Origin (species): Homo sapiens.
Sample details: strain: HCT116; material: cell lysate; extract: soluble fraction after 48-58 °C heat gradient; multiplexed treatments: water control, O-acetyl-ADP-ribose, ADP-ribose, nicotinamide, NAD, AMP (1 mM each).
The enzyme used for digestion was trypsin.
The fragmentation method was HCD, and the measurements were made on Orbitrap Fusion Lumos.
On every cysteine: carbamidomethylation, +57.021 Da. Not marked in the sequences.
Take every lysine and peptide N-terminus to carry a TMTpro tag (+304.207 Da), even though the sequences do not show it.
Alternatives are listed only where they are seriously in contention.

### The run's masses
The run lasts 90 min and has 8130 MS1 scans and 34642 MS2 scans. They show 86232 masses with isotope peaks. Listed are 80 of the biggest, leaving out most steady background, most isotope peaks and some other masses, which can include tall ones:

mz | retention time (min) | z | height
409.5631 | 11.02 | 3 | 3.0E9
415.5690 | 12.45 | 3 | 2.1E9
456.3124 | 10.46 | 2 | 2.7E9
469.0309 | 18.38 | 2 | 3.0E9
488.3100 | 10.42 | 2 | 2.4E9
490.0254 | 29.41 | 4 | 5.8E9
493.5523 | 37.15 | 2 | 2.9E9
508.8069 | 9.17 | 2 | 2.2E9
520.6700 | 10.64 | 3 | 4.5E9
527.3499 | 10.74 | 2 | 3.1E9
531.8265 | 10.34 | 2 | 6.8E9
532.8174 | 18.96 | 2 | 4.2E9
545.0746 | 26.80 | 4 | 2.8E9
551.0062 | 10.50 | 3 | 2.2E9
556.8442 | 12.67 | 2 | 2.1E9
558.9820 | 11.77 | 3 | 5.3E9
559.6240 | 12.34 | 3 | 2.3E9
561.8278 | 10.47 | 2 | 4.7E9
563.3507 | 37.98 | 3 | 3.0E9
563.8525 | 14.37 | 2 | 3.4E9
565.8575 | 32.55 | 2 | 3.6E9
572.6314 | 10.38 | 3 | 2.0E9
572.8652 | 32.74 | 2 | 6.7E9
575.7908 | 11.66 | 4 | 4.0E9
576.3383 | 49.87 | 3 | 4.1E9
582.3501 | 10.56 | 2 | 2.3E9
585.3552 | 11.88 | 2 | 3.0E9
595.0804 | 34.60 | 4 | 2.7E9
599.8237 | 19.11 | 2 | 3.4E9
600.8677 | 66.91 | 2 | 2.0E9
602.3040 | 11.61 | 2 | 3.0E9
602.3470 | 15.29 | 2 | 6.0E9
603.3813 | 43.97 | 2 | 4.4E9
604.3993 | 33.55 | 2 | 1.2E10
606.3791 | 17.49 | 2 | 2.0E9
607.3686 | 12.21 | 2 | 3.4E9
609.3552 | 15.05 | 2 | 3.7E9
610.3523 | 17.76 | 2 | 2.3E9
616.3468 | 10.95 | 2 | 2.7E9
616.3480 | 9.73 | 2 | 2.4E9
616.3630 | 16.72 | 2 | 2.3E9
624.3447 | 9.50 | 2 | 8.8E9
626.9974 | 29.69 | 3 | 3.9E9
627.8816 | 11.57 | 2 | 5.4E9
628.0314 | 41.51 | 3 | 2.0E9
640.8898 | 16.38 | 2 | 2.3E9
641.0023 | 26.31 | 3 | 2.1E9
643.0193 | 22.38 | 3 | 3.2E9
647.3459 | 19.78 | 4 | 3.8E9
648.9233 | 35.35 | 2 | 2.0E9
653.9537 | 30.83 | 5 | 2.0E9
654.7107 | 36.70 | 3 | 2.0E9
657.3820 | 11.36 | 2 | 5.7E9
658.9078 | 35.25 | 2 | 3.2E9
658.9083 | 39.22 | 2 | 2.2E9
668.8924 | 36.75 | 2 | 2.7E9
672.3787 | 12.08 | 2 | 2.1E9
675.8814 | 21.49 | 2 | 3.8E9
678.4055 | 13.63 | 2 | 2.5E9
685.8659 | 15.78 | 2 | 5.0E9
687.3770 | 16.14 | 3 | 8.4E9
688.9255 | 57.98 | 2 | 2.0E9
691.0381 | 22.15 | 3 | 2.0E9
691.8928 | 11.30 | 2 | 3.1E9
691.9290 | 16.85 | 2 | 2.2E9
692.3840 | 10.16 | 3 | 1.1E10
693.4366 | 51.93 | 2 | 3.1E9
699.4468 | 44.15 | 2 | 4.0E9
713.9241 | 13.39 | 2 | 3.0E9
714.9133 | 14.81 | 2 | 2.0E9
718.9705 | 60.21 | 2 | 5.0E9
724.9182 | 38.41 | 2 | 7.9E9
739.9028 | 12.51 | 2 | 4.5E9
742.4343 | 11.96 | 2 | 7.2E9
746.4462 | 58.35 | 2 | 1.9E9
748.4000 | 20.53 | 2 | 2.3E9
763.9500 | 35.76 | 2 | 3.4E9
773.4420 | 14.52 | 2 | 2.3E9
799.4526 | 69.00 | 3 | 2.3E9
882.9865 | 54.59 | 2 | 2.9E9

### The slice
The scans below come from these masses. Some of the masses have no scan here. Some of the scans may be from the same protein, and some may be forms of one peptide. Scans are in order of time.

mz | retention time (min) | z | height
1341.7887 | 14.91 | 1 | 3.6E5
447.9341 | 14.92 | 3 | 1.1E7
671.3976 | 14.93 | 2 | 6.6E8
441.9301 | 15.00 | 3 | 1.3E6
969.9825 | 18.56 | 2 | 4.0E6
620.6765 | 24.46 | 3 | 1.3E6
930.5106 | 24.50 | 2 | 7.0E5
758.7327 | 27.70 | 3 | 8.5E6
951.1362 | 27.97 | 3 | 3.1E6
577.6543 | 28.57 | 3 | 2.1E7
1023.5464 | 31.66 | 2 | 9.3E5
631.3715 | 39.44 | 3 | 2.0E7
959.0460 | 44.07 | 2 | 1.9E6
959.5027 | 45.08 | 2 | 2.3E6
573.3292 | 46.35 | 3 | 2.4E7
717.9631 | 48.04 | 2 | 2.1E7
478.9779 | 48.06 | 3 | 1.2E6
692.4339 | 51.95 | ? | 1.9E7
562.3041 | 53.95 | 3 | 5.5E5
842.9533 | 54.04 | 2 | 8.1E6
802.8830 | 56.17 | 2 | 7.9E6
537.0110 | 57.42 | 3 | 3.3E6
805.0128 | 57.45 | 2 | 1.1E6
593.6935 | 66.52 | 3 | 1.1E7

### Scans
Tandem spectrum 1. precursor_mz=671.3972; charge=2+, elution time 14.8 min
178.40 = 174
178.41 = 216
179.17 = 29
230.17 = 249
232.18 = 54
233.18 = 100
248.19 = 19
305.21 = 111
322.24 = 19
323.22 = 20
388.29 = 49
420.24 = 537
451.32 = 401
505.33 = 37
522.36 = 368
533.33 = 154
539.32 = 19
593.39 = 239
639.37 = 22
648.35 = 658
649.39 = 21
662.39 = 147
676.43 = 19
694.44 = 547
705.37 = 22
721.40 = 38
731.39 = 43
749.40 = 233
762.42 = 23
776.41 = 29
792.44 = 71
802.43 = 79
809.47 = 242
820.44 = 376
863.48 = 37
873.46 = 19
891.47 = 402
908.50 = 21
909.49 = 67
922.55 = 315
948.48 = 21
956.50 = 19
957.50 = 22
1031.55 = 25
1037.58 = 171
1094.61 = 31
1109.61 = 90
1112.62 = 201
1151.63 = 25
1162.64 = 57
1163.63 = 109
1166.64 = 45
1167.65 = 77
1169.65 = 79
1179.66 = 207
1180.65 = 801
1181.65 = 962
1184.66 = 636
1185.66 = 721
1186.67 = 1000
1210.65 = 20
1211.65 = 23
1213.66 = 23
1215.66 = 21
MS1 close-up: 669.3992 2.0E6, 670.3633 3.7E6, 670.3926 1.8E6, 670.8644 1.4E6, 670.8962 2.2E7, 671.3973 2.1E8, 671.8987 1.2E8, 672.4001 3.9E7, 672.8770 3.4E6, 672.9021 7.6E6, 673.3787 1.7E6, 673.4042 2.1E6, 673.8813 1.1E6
Peak assignments:
y1: 451.32
y2: 522.36
y3: 593.39
y4: 694.44
y5: 809.47
y6: 922.55
b1: 420.24
b2: 533.33
b3: 648.35
b4: 749.40
b5: 820.44
b6: 891.47
y4-H2O: 676.43
y5-NH3: 792.44
b4-H2O: 731.39
b5-H2O: 802.43
b6-H2O: 873.46
a2: 505.33
a4: 721.40
a6: 863.48
precursor-H2O 2+: 662.39
tag ion: 305.21
Rank 1: DIDTAAK (confidence 0.99)
From: ATP synthase F(0) complex subunit C1, mitochondrial (ATP5MC1, P05496) (or a close relative)

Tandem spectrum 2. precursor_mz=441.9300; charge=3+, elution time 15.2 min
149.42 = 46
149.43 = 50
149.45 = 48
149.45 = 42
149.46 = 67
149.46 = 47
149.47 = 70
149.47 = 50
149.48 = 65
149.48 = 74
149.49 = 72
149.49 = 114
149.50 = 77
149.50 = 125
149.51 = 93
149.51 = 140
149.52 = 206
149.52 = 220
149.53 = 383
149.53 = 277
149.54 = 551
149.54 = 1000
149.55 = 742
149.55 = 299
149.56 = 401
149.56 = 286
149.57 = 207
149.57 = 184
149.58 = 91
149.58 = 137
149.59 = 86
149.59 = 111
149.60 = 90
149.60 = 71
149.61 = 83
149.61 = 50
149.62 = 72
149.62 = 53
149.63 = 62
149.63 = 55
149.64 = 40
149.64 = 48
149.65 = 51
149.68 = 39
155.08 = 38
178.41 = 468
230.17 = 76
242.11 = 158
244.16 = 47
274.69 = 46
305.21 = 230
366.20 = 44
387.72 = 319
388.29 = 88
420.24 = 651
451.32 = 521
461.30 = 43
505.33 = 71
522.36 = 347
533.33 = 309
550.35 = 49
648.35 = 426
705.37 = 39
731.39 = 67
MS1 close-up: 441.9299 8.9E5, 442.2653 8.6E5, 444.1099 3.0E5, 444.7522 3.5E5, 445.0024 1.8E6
Against scan 1, this peptide measures about 18.01 Da lighter. Recurring here: scan 1's b1, b2, b3, y1 and y2. Moved by the same mass: that scan's b4 to 731.39.
Peak assignments:
y1: 451.32
y2: 522.36
b1: 420.24
b2: 533.33
b3: 648.35
b4: 731.39
y5-NH3 2+: 387.72
a2: 505.33
tag ion: 305.21
Rank 1: DIDT(-18.01)AAK (confidence 0.90)
From: ATP synthase F(0) complex subunit C1, mitochondrial (ATP5MC1, P05496) (or a close relative)

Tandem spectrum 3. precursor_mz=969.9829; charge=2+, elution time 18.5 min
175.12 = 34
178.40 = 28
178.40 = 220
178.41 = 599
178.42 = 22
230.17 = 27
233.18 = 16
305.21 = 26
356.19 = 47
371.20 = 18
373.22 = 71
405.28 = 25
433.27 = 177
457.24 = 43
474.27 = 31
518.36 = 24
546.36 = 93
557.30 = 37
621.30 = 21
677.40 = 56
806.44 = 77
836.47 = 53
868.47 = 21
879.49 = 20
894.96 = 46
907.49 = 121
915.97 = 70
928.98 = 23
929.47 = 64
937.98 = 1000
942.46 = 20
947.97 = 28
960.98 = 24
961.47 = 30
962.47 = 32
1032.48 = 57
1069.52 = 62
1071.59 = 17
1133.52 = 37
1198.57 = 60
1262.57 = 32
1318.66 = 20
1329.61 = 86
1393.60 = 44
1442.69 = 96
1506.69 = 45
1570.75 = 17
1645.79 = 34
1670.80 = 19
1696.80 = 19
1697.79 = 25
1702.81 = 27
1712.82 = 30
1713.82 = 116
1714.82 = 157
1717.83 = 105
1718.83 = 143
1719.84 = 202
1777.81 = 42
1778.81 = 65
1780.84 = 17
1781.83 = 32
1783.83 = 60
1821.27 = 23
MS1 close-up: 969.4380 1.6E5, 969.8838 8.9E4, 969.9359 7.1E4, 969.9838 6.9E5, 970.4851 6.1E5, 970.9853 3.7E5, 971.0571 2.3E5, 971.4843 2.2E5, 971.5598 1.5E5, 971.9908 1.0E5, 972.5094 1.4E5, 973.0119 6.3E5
Peak assignments:
y1: 175.12
y3: 373.22
y4: 474.27
y5: 621.30
y9: 1032.48
y10: 1133.52
y11: 1262.57
y12: 1393.60
y13: 1506.69
b1: 433.27
b2: 546.36
b3: 677.40
b4: 806.44
b5: 907.49
b9: 1318.66
y3-NH3: 356.19
y4-NH3: 457.24
y5-CH4SO: 557.30
y10-CH4SO: 1069.52
y11-CH4SO: 1198.57
y12-CH4SO: 1329.61
y13-CH4SO: 1442.69
b12-H2O: 1645.79
a1: 405.28
a2: 518.36
a5: 879.49
precursor-CH4SO 2+: 937.98
precursor-H2O 2+: 960.98
precursor-NH3 2+: 961.47
tag ion: 305.21
Rank 1: QLMETPANEM(+15.99)TPTR (confidence 0.99)
From: Cytosol aminopeptidase (LAP3, P28838)

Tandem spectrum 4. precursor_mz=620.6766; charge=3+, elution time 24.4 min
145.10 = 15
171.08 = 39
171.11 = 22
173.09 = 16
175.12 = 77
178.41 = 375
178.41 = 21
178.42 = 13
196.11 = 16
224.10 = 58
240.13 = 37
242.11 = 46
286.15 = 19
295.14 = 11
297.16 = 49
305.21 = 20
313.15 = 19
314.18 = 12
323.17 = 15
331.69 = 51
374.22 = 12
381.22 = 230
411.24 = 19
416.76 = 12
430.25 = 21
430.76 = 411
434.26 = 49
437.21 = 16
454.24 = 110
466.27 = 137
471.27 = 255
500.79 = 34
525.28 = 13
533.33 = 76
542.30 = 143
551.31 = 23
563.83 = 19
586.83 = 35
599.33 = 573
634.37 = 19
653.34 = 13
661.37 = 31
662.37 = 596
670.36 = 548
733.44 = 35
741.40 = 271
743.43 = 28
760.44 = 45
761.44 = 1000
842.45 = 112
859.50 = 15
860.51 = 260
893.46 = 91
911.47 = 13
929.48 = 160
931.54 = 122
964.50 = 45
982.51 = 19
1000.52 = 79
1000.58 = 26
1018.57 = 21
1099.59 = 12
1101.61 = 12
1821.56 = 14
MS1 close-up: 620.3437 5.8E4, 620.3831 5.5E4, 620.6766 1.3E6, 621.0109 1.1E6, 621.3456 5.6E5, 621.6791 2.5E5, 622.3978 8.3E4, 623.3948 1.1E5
Peak assignments:
y1: 175.12
y3: 374.22
y4: 471.27
y5: 542.30
y6: 599.33
y7: 670.36
y8: 741.40
y9: 842.45
y10: 929.48
y11: 1000.52
y12: 1099.59
b1: 434.26
b2: 533.33
b3: 662.37
b4: 761.44
b5: 860.51
b6: 931.54
b7: 1018.57
y2-NH3: 286.15
y4-NH3: 454.24
y5-NH3: 525.28
y7-NH3: 653.34
y10-H2O: 911.47
y11-H2O: 982.51
b4-H2O: 743.43
b8-H2O: 1101.61
a3: 634.37
a4: 733.44
internal TA-CO: 145.10
internal VA: 171.11
internal TA: 173.09
internal APA: 240.13
internal PAQ: 297.16
tag ion: 305.21
Rank 1: EVEVVASTAAGAPAQR (confidence 0.99)
From: KN motif and ankyrin repeat domain-containing protein 2 (KANK2, Q63ZY3)

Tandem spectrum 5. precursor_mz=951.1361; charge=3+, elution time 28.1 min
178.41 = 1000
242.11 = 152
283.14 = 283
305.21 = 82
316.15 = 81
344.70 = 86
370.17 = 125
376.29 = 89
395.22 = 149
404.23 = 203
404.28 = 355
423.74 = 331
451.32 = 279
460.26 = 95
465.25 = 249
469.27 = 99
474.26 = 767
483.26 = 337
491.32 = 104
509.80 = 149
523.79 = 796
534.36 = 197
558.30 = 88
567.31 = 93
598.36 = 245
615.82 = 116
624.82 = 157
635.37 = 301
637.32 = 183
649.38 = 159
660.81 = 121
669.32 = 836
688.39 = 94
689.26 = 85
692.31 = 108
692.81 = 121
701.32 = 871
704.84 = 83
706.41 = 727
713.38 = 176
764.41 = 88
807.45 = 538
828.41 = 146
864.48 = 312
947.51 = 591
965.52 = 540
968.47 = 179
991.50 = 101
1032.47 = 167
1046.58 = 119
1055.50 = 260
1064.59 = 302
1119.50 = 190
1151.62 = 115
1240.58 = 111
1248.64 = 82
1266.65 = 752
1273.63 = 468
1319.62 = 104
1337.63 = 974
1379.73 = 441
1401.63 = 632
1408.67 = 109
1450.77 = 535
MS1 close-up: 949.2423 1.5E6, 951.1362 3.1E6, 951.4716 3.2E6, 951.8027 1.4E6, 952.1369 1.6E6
Peak assignments:
y1: 451.32
y2: 598.36
y3: 713.38
y4: 828.41
y6: 1032.47
y7: 1119.50
y10: 1401.63
y10 2+: 701.32
b1: 404.28
b2: 491.32
b4: 635.37
b5: 706.41
b6: 807.45
b7: 864.48
b8: 965.52
b9: 1064.59
b10: 1151.62
b11: 1266.65
b12: 1379.73
b13: 1450.77
y2-CH4SO: 534.36
y3-CH4SO: 649.38
y4-CH4SO: 764.41
y6-CH4SO: 968.47
y7-CH4SO: 1055.50
y9-CH4SO: 1240.58
y10-CH4SO: 1337.63
y10-CH4SO 2+: 669.32
y10-H2O 2+: 692.31
y10-NH3 2+: 692.81
y11-CH4SO: 1408.67
b5-H2O: 688.39
b8-H2O: 947.51
b9-H2O: 1046.58
b11-H2O: 1248.64
a1: 376.29
internal PGQ: 283.14
internal SDL: 316.15
internal PGQS: 370.17
tag ion: 305.21
Rank 1: VSGSATGTVSDLAPGQSGM(+15.99)DDM(+15.99)K (confidence 0.99)
From: Pre-mRNA-splicing factor SYF1 (XAB2, Q9HCS7)

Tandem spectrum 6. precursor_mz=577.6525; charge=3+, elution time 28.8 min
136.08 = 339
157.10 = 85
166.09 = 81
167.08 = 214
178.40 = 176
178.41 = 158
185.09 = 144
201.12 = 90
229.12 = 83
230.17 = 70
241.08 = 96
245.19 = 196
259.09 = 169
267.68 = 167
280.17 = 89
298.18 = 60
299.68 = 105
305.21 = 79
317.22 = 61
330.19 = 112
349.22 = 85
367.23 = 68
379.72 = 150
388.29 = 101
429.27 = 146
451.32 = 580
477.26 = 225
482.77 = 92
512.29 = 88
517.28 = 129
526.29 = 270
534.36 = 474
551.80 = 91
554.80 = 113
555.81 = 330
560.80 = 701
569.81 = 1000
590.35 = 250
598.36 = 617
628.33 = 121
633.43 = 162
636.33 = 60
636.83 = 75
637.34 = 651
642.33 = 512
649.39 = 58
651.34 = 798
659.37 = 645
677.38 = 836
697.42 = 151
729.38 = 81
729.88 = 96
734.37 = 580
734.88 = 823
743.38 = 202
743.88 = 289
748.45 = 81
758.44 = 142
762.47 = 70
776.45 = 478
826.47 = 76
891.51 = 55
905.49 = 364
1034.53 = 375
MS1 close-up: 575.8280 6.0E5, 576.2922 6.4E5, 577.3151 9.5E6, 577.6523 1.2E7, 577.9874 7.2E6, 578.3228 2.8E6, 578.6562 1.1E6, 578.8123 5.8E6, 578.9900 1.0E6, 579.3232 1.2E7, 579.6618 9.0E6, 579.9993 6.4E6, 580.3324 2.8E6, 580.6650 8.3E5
Peak assignments:
y1: 451.32
y2: 598.36
y2 2+: 299.68
y3: 697.42
y3 2+: 349.22
y4: 826.47
b2: 477.26
b3: 590.35
b4: 677.38
b5: 776.45
b6: 905.49
b7: 1034.53
y2-CH4SO: 534.36
y2-CH4SO 2+: 267.68
y3-CH4SO: 633.43
y3-CH4SO 2+: 317.22
y4-CH4SO: 762.47
y5-CH4SO: 891.51
b4-H2O: 659.37
b5-H2O: 758.44
a4: 649.39
a5: 748.45
tag ion: 305.21
Rank 1: GDLSVEEVM(+15.99)K (confidence 0.99)
From: Uncharacterized protein KIAA1143 (KIAA1143, Q96AT1)

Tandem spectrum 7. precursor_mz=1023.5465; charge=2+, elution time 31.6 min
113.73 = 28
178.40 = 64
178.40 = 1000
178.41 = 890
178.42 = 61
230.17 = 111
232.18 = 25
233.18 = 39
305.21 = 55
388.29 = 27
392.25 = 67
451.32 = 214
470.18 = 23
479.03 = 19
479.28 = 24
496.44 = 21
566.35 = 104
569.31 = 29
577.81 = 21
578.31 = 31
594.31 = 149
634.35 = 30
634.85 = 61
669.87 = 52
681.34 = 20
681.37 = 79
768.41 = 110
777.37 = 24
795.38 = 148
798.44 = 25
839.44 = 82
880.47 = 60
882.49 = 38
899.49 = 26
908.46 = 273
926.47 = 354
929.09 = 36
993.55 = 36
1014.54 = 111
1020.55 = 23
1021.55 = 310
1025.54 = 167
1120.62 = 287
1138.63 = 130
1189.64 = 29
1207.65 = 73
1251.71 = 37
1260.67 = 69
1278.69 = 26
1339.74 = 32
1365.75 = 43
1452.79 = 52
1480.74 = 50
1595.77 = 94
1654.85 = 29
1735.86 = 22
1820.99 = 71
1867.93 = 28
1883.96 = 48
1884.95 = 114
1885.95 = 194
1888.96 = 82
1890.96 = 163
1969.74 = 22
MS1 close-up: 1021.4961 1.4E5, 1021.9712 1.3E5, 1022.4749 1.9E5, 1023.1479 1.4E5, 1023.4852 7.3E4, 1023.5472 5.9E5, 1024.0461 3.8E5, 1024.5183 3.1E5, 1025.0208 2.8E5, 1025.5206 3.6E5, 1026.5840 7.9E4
Peak assignments:
y1: 451.32
y2: 566.35
y3: 681.37
y4: 768.41
y5: 839.44
y6: 926.47
y7: 1025.54
y8: 1138.63
y9: 1251.71
y10: 1365.75
y11: 1452.79
y13: 1654.85
b1: 392.25
b2: 479.28
b3: 594.31
b4: 681.34
b5: 795.38
b6: 908.46
b7: 1021.55
b8: 1120.62
b9: 1207.65
b10: 1278.69
b12: 1480.74
b13: 1595.77
b5-H2O: 777.37
b9-H2O: 1189.64
b10-H2O: 1260.67
a6: 880.47
a7: 993.55
precursor-H2O 2+: 1014.54
tag ion: 305.21
Rank 1: SSDSNLLVSASDDK (confidence 0.99)
From: WD repeat-containing protein 5 (WDR5, P61964)

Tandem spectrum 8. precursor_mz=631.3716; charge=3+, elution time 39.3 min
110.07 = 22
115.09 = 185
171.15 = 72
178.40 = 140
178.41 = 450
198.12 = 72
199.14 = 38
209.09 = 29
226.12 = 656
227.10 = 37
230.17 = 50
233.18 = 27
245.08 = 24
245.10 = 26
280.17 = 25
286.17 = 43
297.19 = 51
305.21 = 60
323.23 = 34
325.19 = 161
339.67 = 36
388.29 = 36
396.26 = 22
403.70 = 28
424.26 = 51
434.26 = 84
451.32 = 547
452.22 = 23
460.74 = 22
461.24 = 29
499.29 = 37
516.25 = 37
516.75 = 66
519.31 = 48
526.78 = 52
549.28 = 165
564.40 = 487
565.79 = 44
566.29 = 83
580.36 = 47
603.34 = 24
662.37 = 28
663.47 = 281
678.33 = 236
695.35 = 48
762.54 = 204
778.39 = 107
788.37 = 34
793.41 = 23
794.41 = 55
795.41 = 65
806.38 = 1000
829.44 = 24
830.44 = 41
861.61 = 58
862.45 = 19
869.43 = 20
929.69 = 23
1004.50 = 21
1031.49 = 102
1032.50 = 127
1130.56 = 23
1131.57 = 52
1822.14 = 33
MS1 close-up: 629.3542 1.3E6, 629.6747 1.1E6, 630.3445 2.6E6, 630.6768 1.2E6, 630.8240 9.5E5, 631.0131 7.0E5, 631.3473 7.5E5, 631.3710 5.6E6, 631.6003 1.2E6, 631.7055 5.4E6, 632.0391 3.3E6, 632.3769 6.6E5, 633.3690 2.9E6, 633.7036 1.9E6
Peak assignments:
y1: 451.32
y2: 564.40
y3: 663.47
y4: 762.54
y5: 861.61
b1: 434.26
b2: 549.28
b3: 678.33
b4: 806.38
b6: 1031.49
b7: 1130.56
b4-H2O: 788.37
a4: 778.39
internal VV-CO: 171.15
internal QP-CO: 198.12
internal VV: 199.14
internal QP: 226.12
internal DE: 245.08
internal PQV: 325.19
internal PQVV: 424.26
tag ion: 305.21
b6 isotope: 1032.50
Rank 1: EDEQPQVVVLK (confidence 0.99)
From: Uncharacterized protein KIAA1143 (KIAA1143, Q96AT1)

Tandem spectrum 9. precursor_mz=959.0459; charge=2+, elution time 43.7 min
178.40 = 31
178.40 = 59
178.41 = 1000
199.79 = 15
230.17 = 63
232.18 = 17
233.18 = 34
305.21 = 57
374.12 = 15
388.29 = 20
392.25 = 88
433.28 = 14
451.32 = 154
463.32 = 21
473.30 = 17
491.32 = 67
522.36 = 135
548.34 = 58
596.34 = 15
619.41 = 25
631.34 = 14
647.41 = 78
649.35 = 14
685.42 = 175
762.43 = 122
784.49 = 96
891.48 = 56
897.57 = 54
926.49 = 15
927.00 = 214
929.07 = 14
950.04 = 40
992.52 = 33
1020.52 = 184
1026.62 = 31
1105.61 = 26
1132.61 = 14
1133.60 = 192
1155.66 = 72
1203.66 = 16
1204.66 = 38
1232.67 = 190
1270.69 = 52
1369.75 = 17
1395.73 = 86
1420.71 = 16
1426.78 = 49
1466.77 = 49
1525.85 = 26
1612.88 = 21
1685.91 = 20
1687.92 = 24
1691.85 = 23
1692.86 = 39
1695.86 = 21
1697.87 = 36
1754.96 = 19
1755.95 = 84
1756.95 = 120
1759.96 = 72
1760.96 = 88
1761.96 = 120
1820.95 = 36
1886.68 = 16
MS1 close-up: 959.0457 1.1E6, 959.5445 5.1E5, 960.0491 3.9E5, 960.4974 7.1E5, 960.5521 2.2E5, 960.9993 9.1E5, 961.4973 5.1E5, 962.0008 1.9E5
Peak assignments:
y1: 451.32
y2: 522.36
y3: 685.42
y4: 784.49
y5: 897.57
y6: 1026.62
y7: 1155.66
y8: 1270.69
y9: 1369.75
y10: 1426.78
y11: 1525.85
b1: 392.25
b2: 491.32
b3: 548.34
b4: 647.41
b5: 762.43
b6: 891.48
b7: 1020.52
b8: 1133.60
b9: 1232.67
b10: 1395.73
b11: 1466.77
b2-H2O: 473.30
a2: 463.32
a4: 619.41
a7: 992.52
a8: 1105.61
precursor-H2O 2+: 950.04
internal DEE: 374.12
tag ion: 305.21
Rank 1: SVGVDEEIVYAK (confidence 0.99)
From: FACT complex subunit SPT16 (SUPT16H, Q9Y5B9)

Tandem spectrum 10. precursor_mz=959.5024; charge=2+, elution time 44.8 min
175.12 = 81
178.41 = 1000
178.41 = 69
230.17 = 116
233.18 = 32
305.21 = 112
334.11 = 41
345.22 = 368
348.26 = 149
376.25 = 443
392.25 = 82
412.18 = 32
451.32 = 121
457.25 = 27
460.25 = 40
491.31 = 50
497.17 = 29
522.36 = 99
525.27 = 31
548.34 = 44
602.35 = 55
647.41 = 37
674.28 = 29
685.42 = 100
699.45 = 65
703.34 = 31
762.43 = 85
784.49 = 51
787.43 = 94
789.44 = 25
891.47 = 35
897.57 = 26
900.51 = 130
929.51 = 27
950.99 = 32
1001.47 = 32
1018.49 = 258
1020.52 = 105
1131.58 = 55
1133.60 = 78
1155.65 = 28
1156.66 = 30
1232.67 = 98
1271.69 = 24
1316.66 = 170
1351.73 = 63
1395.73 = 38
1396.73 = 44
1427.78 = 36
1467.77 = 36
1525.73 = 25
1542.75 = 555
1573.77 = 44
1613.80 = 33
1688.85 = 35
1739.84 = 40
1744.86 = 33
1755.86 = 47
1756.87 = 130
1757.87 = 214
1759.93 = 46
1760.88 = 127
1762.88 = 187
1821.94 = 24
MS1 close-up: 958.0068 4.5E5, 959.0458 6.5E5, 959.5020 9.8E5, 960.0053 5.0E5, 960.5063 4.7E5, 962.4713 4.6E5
Peak assignments:
y1: 175.12
y3: 345.22
y4: 460.25
y6: 703.34
y9: 1018.49
y10: 1131.58
y12: 1316.66
y14: 1542.75
b1: 376.25
b3: 602.35
b5: 787.43
b6: 900.51
b12: 1573.77
y9-NH3: 1001.47
y14-NH3: 1525.73
a1: 348.26
precursor-NH3 2+: 950.99
internal PEGQ: 412.18
internal PEGQL: 525.27
internal PAFNED: 674.28
tag ion: 305.21
Rank 1: APEGQLPAFNEDGLR (confidence 0.99)
From: DNA replication complex GINS protein PSF1 (GINS1, Q14691)

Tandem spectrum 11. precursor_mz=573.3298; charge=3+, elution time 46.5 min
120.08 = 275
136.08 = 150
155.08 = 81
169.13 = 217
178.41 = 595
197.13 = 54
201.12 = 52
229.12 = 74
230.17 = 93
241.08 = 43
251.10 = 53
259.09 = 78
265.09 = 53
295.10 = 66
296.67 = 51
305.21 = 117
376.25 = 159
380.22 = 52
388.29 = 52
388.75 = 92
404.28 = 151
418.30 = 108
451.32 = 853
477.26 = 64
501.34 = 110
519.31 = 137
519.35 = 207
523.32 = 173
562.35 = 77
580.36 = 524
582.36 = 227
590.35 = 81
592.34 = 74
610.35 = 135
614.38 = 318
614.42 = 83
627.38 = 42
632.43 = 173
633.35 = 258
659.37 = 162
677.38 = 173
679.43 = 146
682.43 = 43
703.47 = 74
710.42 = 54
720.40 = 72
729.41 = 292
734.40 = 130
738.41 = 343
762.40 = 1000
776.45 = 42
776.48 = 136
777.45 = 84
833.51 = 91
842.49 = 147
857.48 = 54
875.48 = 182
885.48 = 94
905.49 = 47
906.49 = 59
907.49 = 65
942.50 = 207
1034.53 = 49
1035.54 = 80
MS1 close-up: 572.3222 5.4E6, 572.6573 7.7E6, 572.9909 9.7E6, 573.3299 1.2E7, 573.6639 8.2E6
Peak assignments: no ion series assigned
Rank 1: unidentified

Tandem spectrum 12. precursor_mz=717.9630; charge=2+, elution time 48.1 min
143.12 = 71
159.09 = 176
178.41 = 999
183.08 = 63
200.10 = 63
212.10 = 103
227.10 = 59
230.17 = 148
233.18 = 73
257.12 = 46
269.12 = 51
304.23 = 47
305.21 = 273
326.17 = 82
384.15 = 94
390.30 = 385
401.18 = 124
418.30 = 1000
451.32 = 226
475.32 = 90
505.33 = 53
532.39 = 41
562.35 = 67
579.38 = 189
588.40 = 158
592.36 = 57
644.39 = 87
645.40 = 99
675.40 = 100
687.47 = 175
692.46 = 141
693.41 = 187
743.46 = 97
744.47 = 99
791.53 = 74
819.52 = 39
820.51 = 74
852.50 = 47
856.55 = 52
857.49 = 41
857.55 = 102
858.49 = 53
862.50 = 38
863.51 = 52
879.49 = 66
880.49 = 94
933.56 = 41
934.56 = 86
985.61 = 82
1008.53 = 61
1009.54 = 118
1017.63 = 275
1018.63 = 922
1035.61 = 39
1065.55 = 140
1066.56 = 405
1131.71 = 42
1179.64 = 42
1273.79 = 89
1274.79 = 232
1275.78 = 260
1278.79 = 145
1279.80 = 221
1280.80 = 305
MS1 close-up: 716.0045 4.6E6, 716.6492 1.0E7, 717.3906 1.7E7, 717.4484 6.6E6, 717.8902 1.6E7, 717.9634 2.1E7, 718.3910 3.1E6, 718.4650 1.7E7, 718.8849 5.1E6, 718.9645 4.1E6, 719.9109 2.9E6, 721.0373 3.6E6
Peak assignments:
y1: 451.32
y2: 579.38
y3: 692.46
y4: 791.53
y6: 1017.63
b1: 418.30
b3: 644.39
b4: 743.46
b5: 856.55
y2-NH3: 562.35
a1: 390.30
internal PEV: 326.17
tag ion: 305.21
Rank 1: LPEVIQK (confidence 0.95)
From: REST corepressor 1 (RCOR1, Q9UKL0)

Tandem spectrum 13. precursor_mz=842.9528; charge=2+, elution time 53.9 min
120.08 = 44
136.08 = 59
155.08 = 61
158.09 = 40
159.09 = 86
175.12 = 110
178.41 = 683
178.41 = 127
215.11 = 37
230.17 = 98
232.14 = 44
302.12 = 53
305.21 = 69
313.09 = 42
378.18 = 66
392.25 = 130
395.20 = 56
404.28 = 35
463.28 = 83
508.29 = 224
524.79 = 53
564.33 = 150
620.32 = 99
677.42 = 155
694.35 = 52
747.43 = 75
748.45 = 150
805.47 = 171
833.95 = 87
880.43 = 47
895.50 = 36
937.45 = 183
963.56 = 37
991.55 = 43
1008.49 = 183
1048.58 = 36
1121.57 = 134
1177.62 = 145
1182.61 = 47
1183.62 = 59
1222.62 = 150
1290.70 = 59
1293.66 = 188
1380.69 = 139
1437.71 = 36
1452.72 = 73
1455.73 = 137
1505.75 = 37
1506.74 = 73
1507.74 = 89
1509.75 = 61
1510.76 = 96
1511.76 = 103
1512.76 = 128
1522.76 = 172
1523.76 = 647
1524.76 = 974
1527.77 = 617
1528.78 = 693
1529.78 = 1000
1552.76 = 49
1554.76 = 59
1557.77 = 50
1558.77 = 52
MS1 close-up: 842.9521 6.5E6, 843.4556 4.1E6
Peak assignments:
y1: 175.12
y2: 232.14
y3: 395.20
y4: 508.29
y6: 694.35
y7: 880.43
y8: 937.45
y9: 1008.49
y10: 1121.57
y11: 1222.62
y12: 1293.66
b1: 392.25
b2: 463.28
b3: 564.33
b4: 677.42
b5: 748.45
b6: 805.47
b7: 991.55
b8: 1048.58
b9: 1177.62
b10: 1290.70
y1-NH3: 158.09
y2-NH3: 215.11
y3-NH3: 378.18
a7: 963.56
precursor-H2O 2+: 833.95
imm(Y): 136.08
imm(W): 159.09
tag ion: 305.21
Rank 1: SATLAGWGELYGR (confidence 0.99)
From: Phosphatidylinositol-3,5-bisphosphate 3-phosphatase MTMR14 (MTMR14, Q8NCE2)

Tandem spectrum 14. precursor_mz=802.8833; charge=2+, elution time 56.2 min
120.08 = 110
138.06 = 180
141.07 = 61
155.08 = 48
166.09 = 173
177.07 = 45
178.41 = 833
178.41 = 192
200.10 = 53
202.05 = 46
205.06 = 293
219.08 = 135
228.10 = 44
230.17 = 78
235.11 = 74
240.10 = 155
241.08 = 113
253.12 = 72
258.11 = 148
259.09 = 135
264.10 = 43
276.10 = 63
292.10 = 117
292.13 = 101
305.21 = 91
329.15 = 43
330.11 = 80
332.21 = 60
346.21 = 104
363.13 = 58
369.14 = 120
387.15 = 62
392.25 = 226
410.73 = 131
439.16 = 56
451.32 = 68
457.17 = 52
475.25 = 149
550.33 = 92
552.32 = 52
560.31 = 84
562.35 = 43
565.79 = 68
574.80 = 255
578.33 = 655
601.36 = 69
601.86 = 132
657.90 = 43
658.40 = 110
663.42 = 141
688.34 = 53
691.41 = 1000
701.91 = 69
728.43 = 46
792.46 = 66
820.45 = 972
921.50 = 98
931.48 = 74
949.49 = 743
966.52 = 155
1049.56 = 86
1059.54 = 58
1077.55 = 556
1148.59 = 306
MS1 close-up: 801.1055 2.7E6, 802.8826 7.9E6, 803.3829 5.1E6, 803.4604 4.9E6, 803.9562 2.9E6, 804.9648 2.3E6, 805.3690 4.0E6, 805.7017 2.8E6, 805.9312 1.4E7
Peak assignments:
y1: 166.09
y2: 253.12
y4: 457.17
b1: 392.25
b2: 578.33
b3: 691.41
b4: 820.45
b5: 949.49
b6: 1077.55
b7: 1148.59
y2-H2O: 235.11
y3-H2O: 292.13
y4-H2O: 439.16
b2-H2O: 560.31
b5-H2O: 931.48
b6-H2O: 1059.54
a2: 550.33
a3: 663.42
a4: 792.46
a5: 921.50
a6: 1049.56
internal M(+15.99)G-CO: 177.07
internal QA: 200.10
internal M(+15.99)G: 205.06
internal AM(+15.99): 219.08
internal EQ-H2O: 240.10
internal EE-H2O: 241.08
internal EQ: 258.11
internal EE: 259.09
internal AM(+15.99)G: 276.10
internal M(+15.99)GS: 292.10
internal EQA: 329.15
internal AM(+15.99)GS: 363.13
internal EEQ-H2O: 369.14
internal EEQ: 387.15
imm(F): 120.08
tag ion: 305.21
Rank 1: SWIEEQAM(+15.99)GSF (confidence 0.99)
From: Cytosol aminopeptidase (LAP3, P28838)

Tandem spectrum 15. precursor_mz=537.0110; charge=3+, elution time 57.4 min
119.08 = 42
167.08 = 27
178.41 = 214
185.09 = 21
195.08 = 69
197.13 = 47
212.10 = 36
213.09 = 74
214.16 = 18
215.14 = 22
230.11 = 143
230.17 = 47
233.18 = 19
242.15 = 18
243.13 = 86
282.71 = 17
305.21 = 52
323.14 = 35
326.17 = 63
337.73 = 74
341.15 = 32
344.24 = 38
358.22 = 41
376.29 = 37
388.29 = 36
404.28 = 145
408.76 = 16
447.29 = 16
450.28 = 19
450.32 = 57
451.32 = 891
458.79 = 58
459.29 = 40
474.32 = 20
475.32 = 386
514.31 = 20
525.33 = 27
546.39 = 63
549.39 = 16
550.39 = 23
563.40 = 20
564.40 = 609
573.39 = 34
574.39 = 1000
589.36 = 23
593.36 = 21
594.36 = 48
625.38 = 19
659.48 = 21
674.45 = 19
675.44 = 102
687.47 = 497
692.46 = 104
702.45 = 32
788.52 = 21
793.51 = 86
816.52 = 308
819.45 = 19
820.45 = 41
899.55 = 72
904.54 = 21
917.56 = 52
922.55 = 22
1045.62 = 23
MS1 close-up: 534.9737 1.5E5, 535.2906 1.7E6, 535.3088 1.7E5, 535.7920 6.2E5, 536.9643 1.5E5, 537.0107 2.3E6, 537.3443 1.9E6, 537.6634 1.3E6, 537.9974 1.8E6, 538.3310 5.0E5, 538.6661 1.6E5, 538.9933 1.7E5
Peak assignments:
y1: 451.32
y2: 564.40
y2 2+: 282.71
y3: 692.46
y4: 793.51
y5: 922.55
b1: 404.28
b2: 475.32
b3: 574.39
b4: 687.47
b5: 816.52
b6: 917.56
b7: 1045.62
y3-H2O: 674.45
y3-NH3: 675.44
y5-H2O: 904.54
b6-H2O: 899.55
a1: 376.29
a3: 546.39
a4: 659.48
a5: 788.52
internal TQ-H2O: 212.10
internal QL-CO: 214.16
internal LE-CO: 215.14
internal TQ: 230.11
internal QL: 242.15
internal LE: 243.13
tag ion: 305.21
Rank 1: VAVLETQLK (confidence 0.99)
From: KN motif and ankyrin repeat domain-containing protein 2 (KANK2, Q63ZY3)

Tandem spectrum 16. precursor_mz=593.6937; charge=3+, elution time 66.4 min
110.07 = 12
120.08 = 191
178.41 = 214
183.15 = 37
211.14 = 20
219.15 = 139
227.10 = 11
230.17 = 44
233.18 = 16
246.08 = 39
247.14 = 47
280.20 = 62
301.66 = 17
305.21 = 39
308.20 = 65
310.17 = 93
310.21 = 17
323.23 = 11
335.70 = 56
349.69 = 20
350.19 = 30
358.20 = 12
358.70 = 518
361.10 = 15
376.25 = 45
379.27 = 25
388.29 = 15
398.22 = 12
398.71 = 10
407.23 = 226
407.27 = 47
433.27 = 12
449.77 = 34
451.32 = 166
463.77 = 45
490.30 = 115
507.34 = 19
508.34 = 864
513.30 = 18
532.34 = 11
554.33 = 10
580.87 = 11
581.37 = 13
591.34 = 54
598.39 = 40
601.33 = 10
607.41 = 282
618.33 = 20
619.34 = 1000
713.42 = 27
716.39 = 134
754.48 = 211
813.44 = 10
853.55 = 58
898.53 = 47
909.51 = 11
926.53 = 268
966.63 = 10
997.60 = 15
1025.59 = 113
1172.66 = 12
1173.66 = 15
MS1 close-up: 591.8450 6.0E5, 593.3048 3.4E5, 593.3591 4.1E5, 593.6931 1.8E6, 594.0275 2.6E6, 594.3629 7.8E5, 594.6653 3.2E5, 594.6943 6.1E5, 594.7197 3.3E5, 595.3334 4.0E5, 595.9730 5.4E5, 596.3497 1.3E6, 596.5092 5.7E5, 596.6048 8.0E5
Peak assignments:
y1: 451.32
y2: 508.34
y3: 607.41
y4: 754.48
y5: 853.55
y6: 966.63
y7 2+: 532.34
y8 2+: 580.87
b1: 376.25
b2: 490.30
b3: 619.34
b4: 716.39
b5: 813.44
b6: 926.53
b7: 1025.59
b8: 1172.66
b3-H2O: 601.33
a3: 591.34
a6: 898.53
a7: 997.60
internal PL-CO: 183.15
internal PL: 211.14
internal VF-CO: 219.15
internal EP: 227.10
internal VF: 247.14
internal PPL: 308.20
internal PLV: 310.21
internal PPLV: 407.27
internal PPLVF: 554.33
imm(F): 120.08
tag ion: 305.21
y8 2+ isotope: 581.37
b8 isotope: 1173.66
Rank 1: ANEPPLVFVGK (confidence 0.99)
From: Cytosol aminopeptidase (LAP3, P28838)

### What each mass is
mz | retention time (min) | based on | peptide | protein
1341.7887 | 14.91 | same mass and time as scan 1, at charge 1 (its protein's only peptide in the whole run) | DIDTAAK | ATP5MC1 (or a close relative) (rests on one peptide)
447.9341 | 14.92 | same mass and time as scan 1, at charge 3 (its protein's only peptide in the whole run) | DIDTAAK | ATP5MC1 (or a close relative) (rests on one peptide)
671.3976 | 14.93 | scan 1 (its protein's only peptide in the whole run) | DIDTAAK | ATP5MC1 (or a close relative) (rests on one peptide)
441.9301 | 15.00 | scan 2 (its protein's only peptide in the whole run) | DIDT(-18.01)AAK | ATP5MC1 (or a close relative) (rests on one peptide)
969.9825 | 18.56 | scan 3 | QLMETPANEM(+15.99)TPTR | LAP3
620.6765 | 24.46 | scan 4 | EVEVVASTAAGAPAQR | KANK2
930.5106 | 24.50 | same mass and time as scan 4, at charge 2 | EVEVVASTAAGAPAQR | KANK2
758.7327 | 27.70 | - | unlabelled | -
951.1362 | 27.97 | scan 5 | VSGSATGTVSDLAPGQSGM(+15.99)DDM(+15.99)K | XAB2
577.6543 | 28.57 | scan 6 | GDLSVEEVM(+15.99)K | KIAA1143
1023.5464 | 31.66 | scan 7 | SSDSNLLVSASDDK | WDR5
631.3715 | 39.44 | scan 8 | EDEQPQVVVLK | KIAA1143
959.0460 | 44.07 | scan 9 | SVGVDEEIVYAK | SUPT16H
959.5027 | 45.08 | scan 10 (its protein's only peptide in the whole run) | APEGQLPAFNEDGLR | GINS1 (rests on one peptide)
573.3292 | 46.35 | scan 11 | unlabelled | -
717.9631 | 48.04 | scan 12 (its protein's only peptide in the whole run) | LPEVIQK | RCOR1 (rests on one peptide)
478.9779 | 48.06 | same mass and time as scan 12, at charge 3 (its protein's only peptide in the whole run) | LPEVIQK | RCOR1 (rests on one peptide)
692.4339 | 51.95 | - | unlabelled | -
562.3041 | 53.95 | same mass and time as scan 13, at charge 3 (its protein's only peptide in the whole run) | SATLAGWGELYGR | MTMR14 (rests on one peptide)
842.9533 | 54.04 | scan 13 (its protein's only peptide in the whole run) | SATLAGWGELYGR | MTMR14 (rests on one peptide)
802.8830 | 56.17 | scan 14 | SWIEEQAM(+15.99)GSF | LAP3
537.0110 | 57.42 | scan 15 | VAVLETQLK | KANK2
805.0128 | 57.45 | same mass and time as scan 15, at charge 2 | VAVLETQLK | KANK2
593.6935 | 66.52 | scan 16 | ANEPPLVFVGK | LAP3

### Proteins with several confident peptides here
- Scans 3, 14 and 16: 3 peptides of Cytosol aminopeptidase (LAP3, P28838). These scans cover residues 201-214, 238-248 and 272-282 of its 519 residues.
- Scans 4 and 15: 2 peptides of KN motif and ankyrin repeat domain-containing protein 2 (KANK2, Q63ZY3). These scans cover residues 289-297 and 338-353 of its 851 residues.
- Scans 6 and 8: 2 peptides of Uncharacterized protein KIAA1143 (KIAA1143, Q96AT1). These scans cover residues 53-63 and 65-74 of its 154 residues.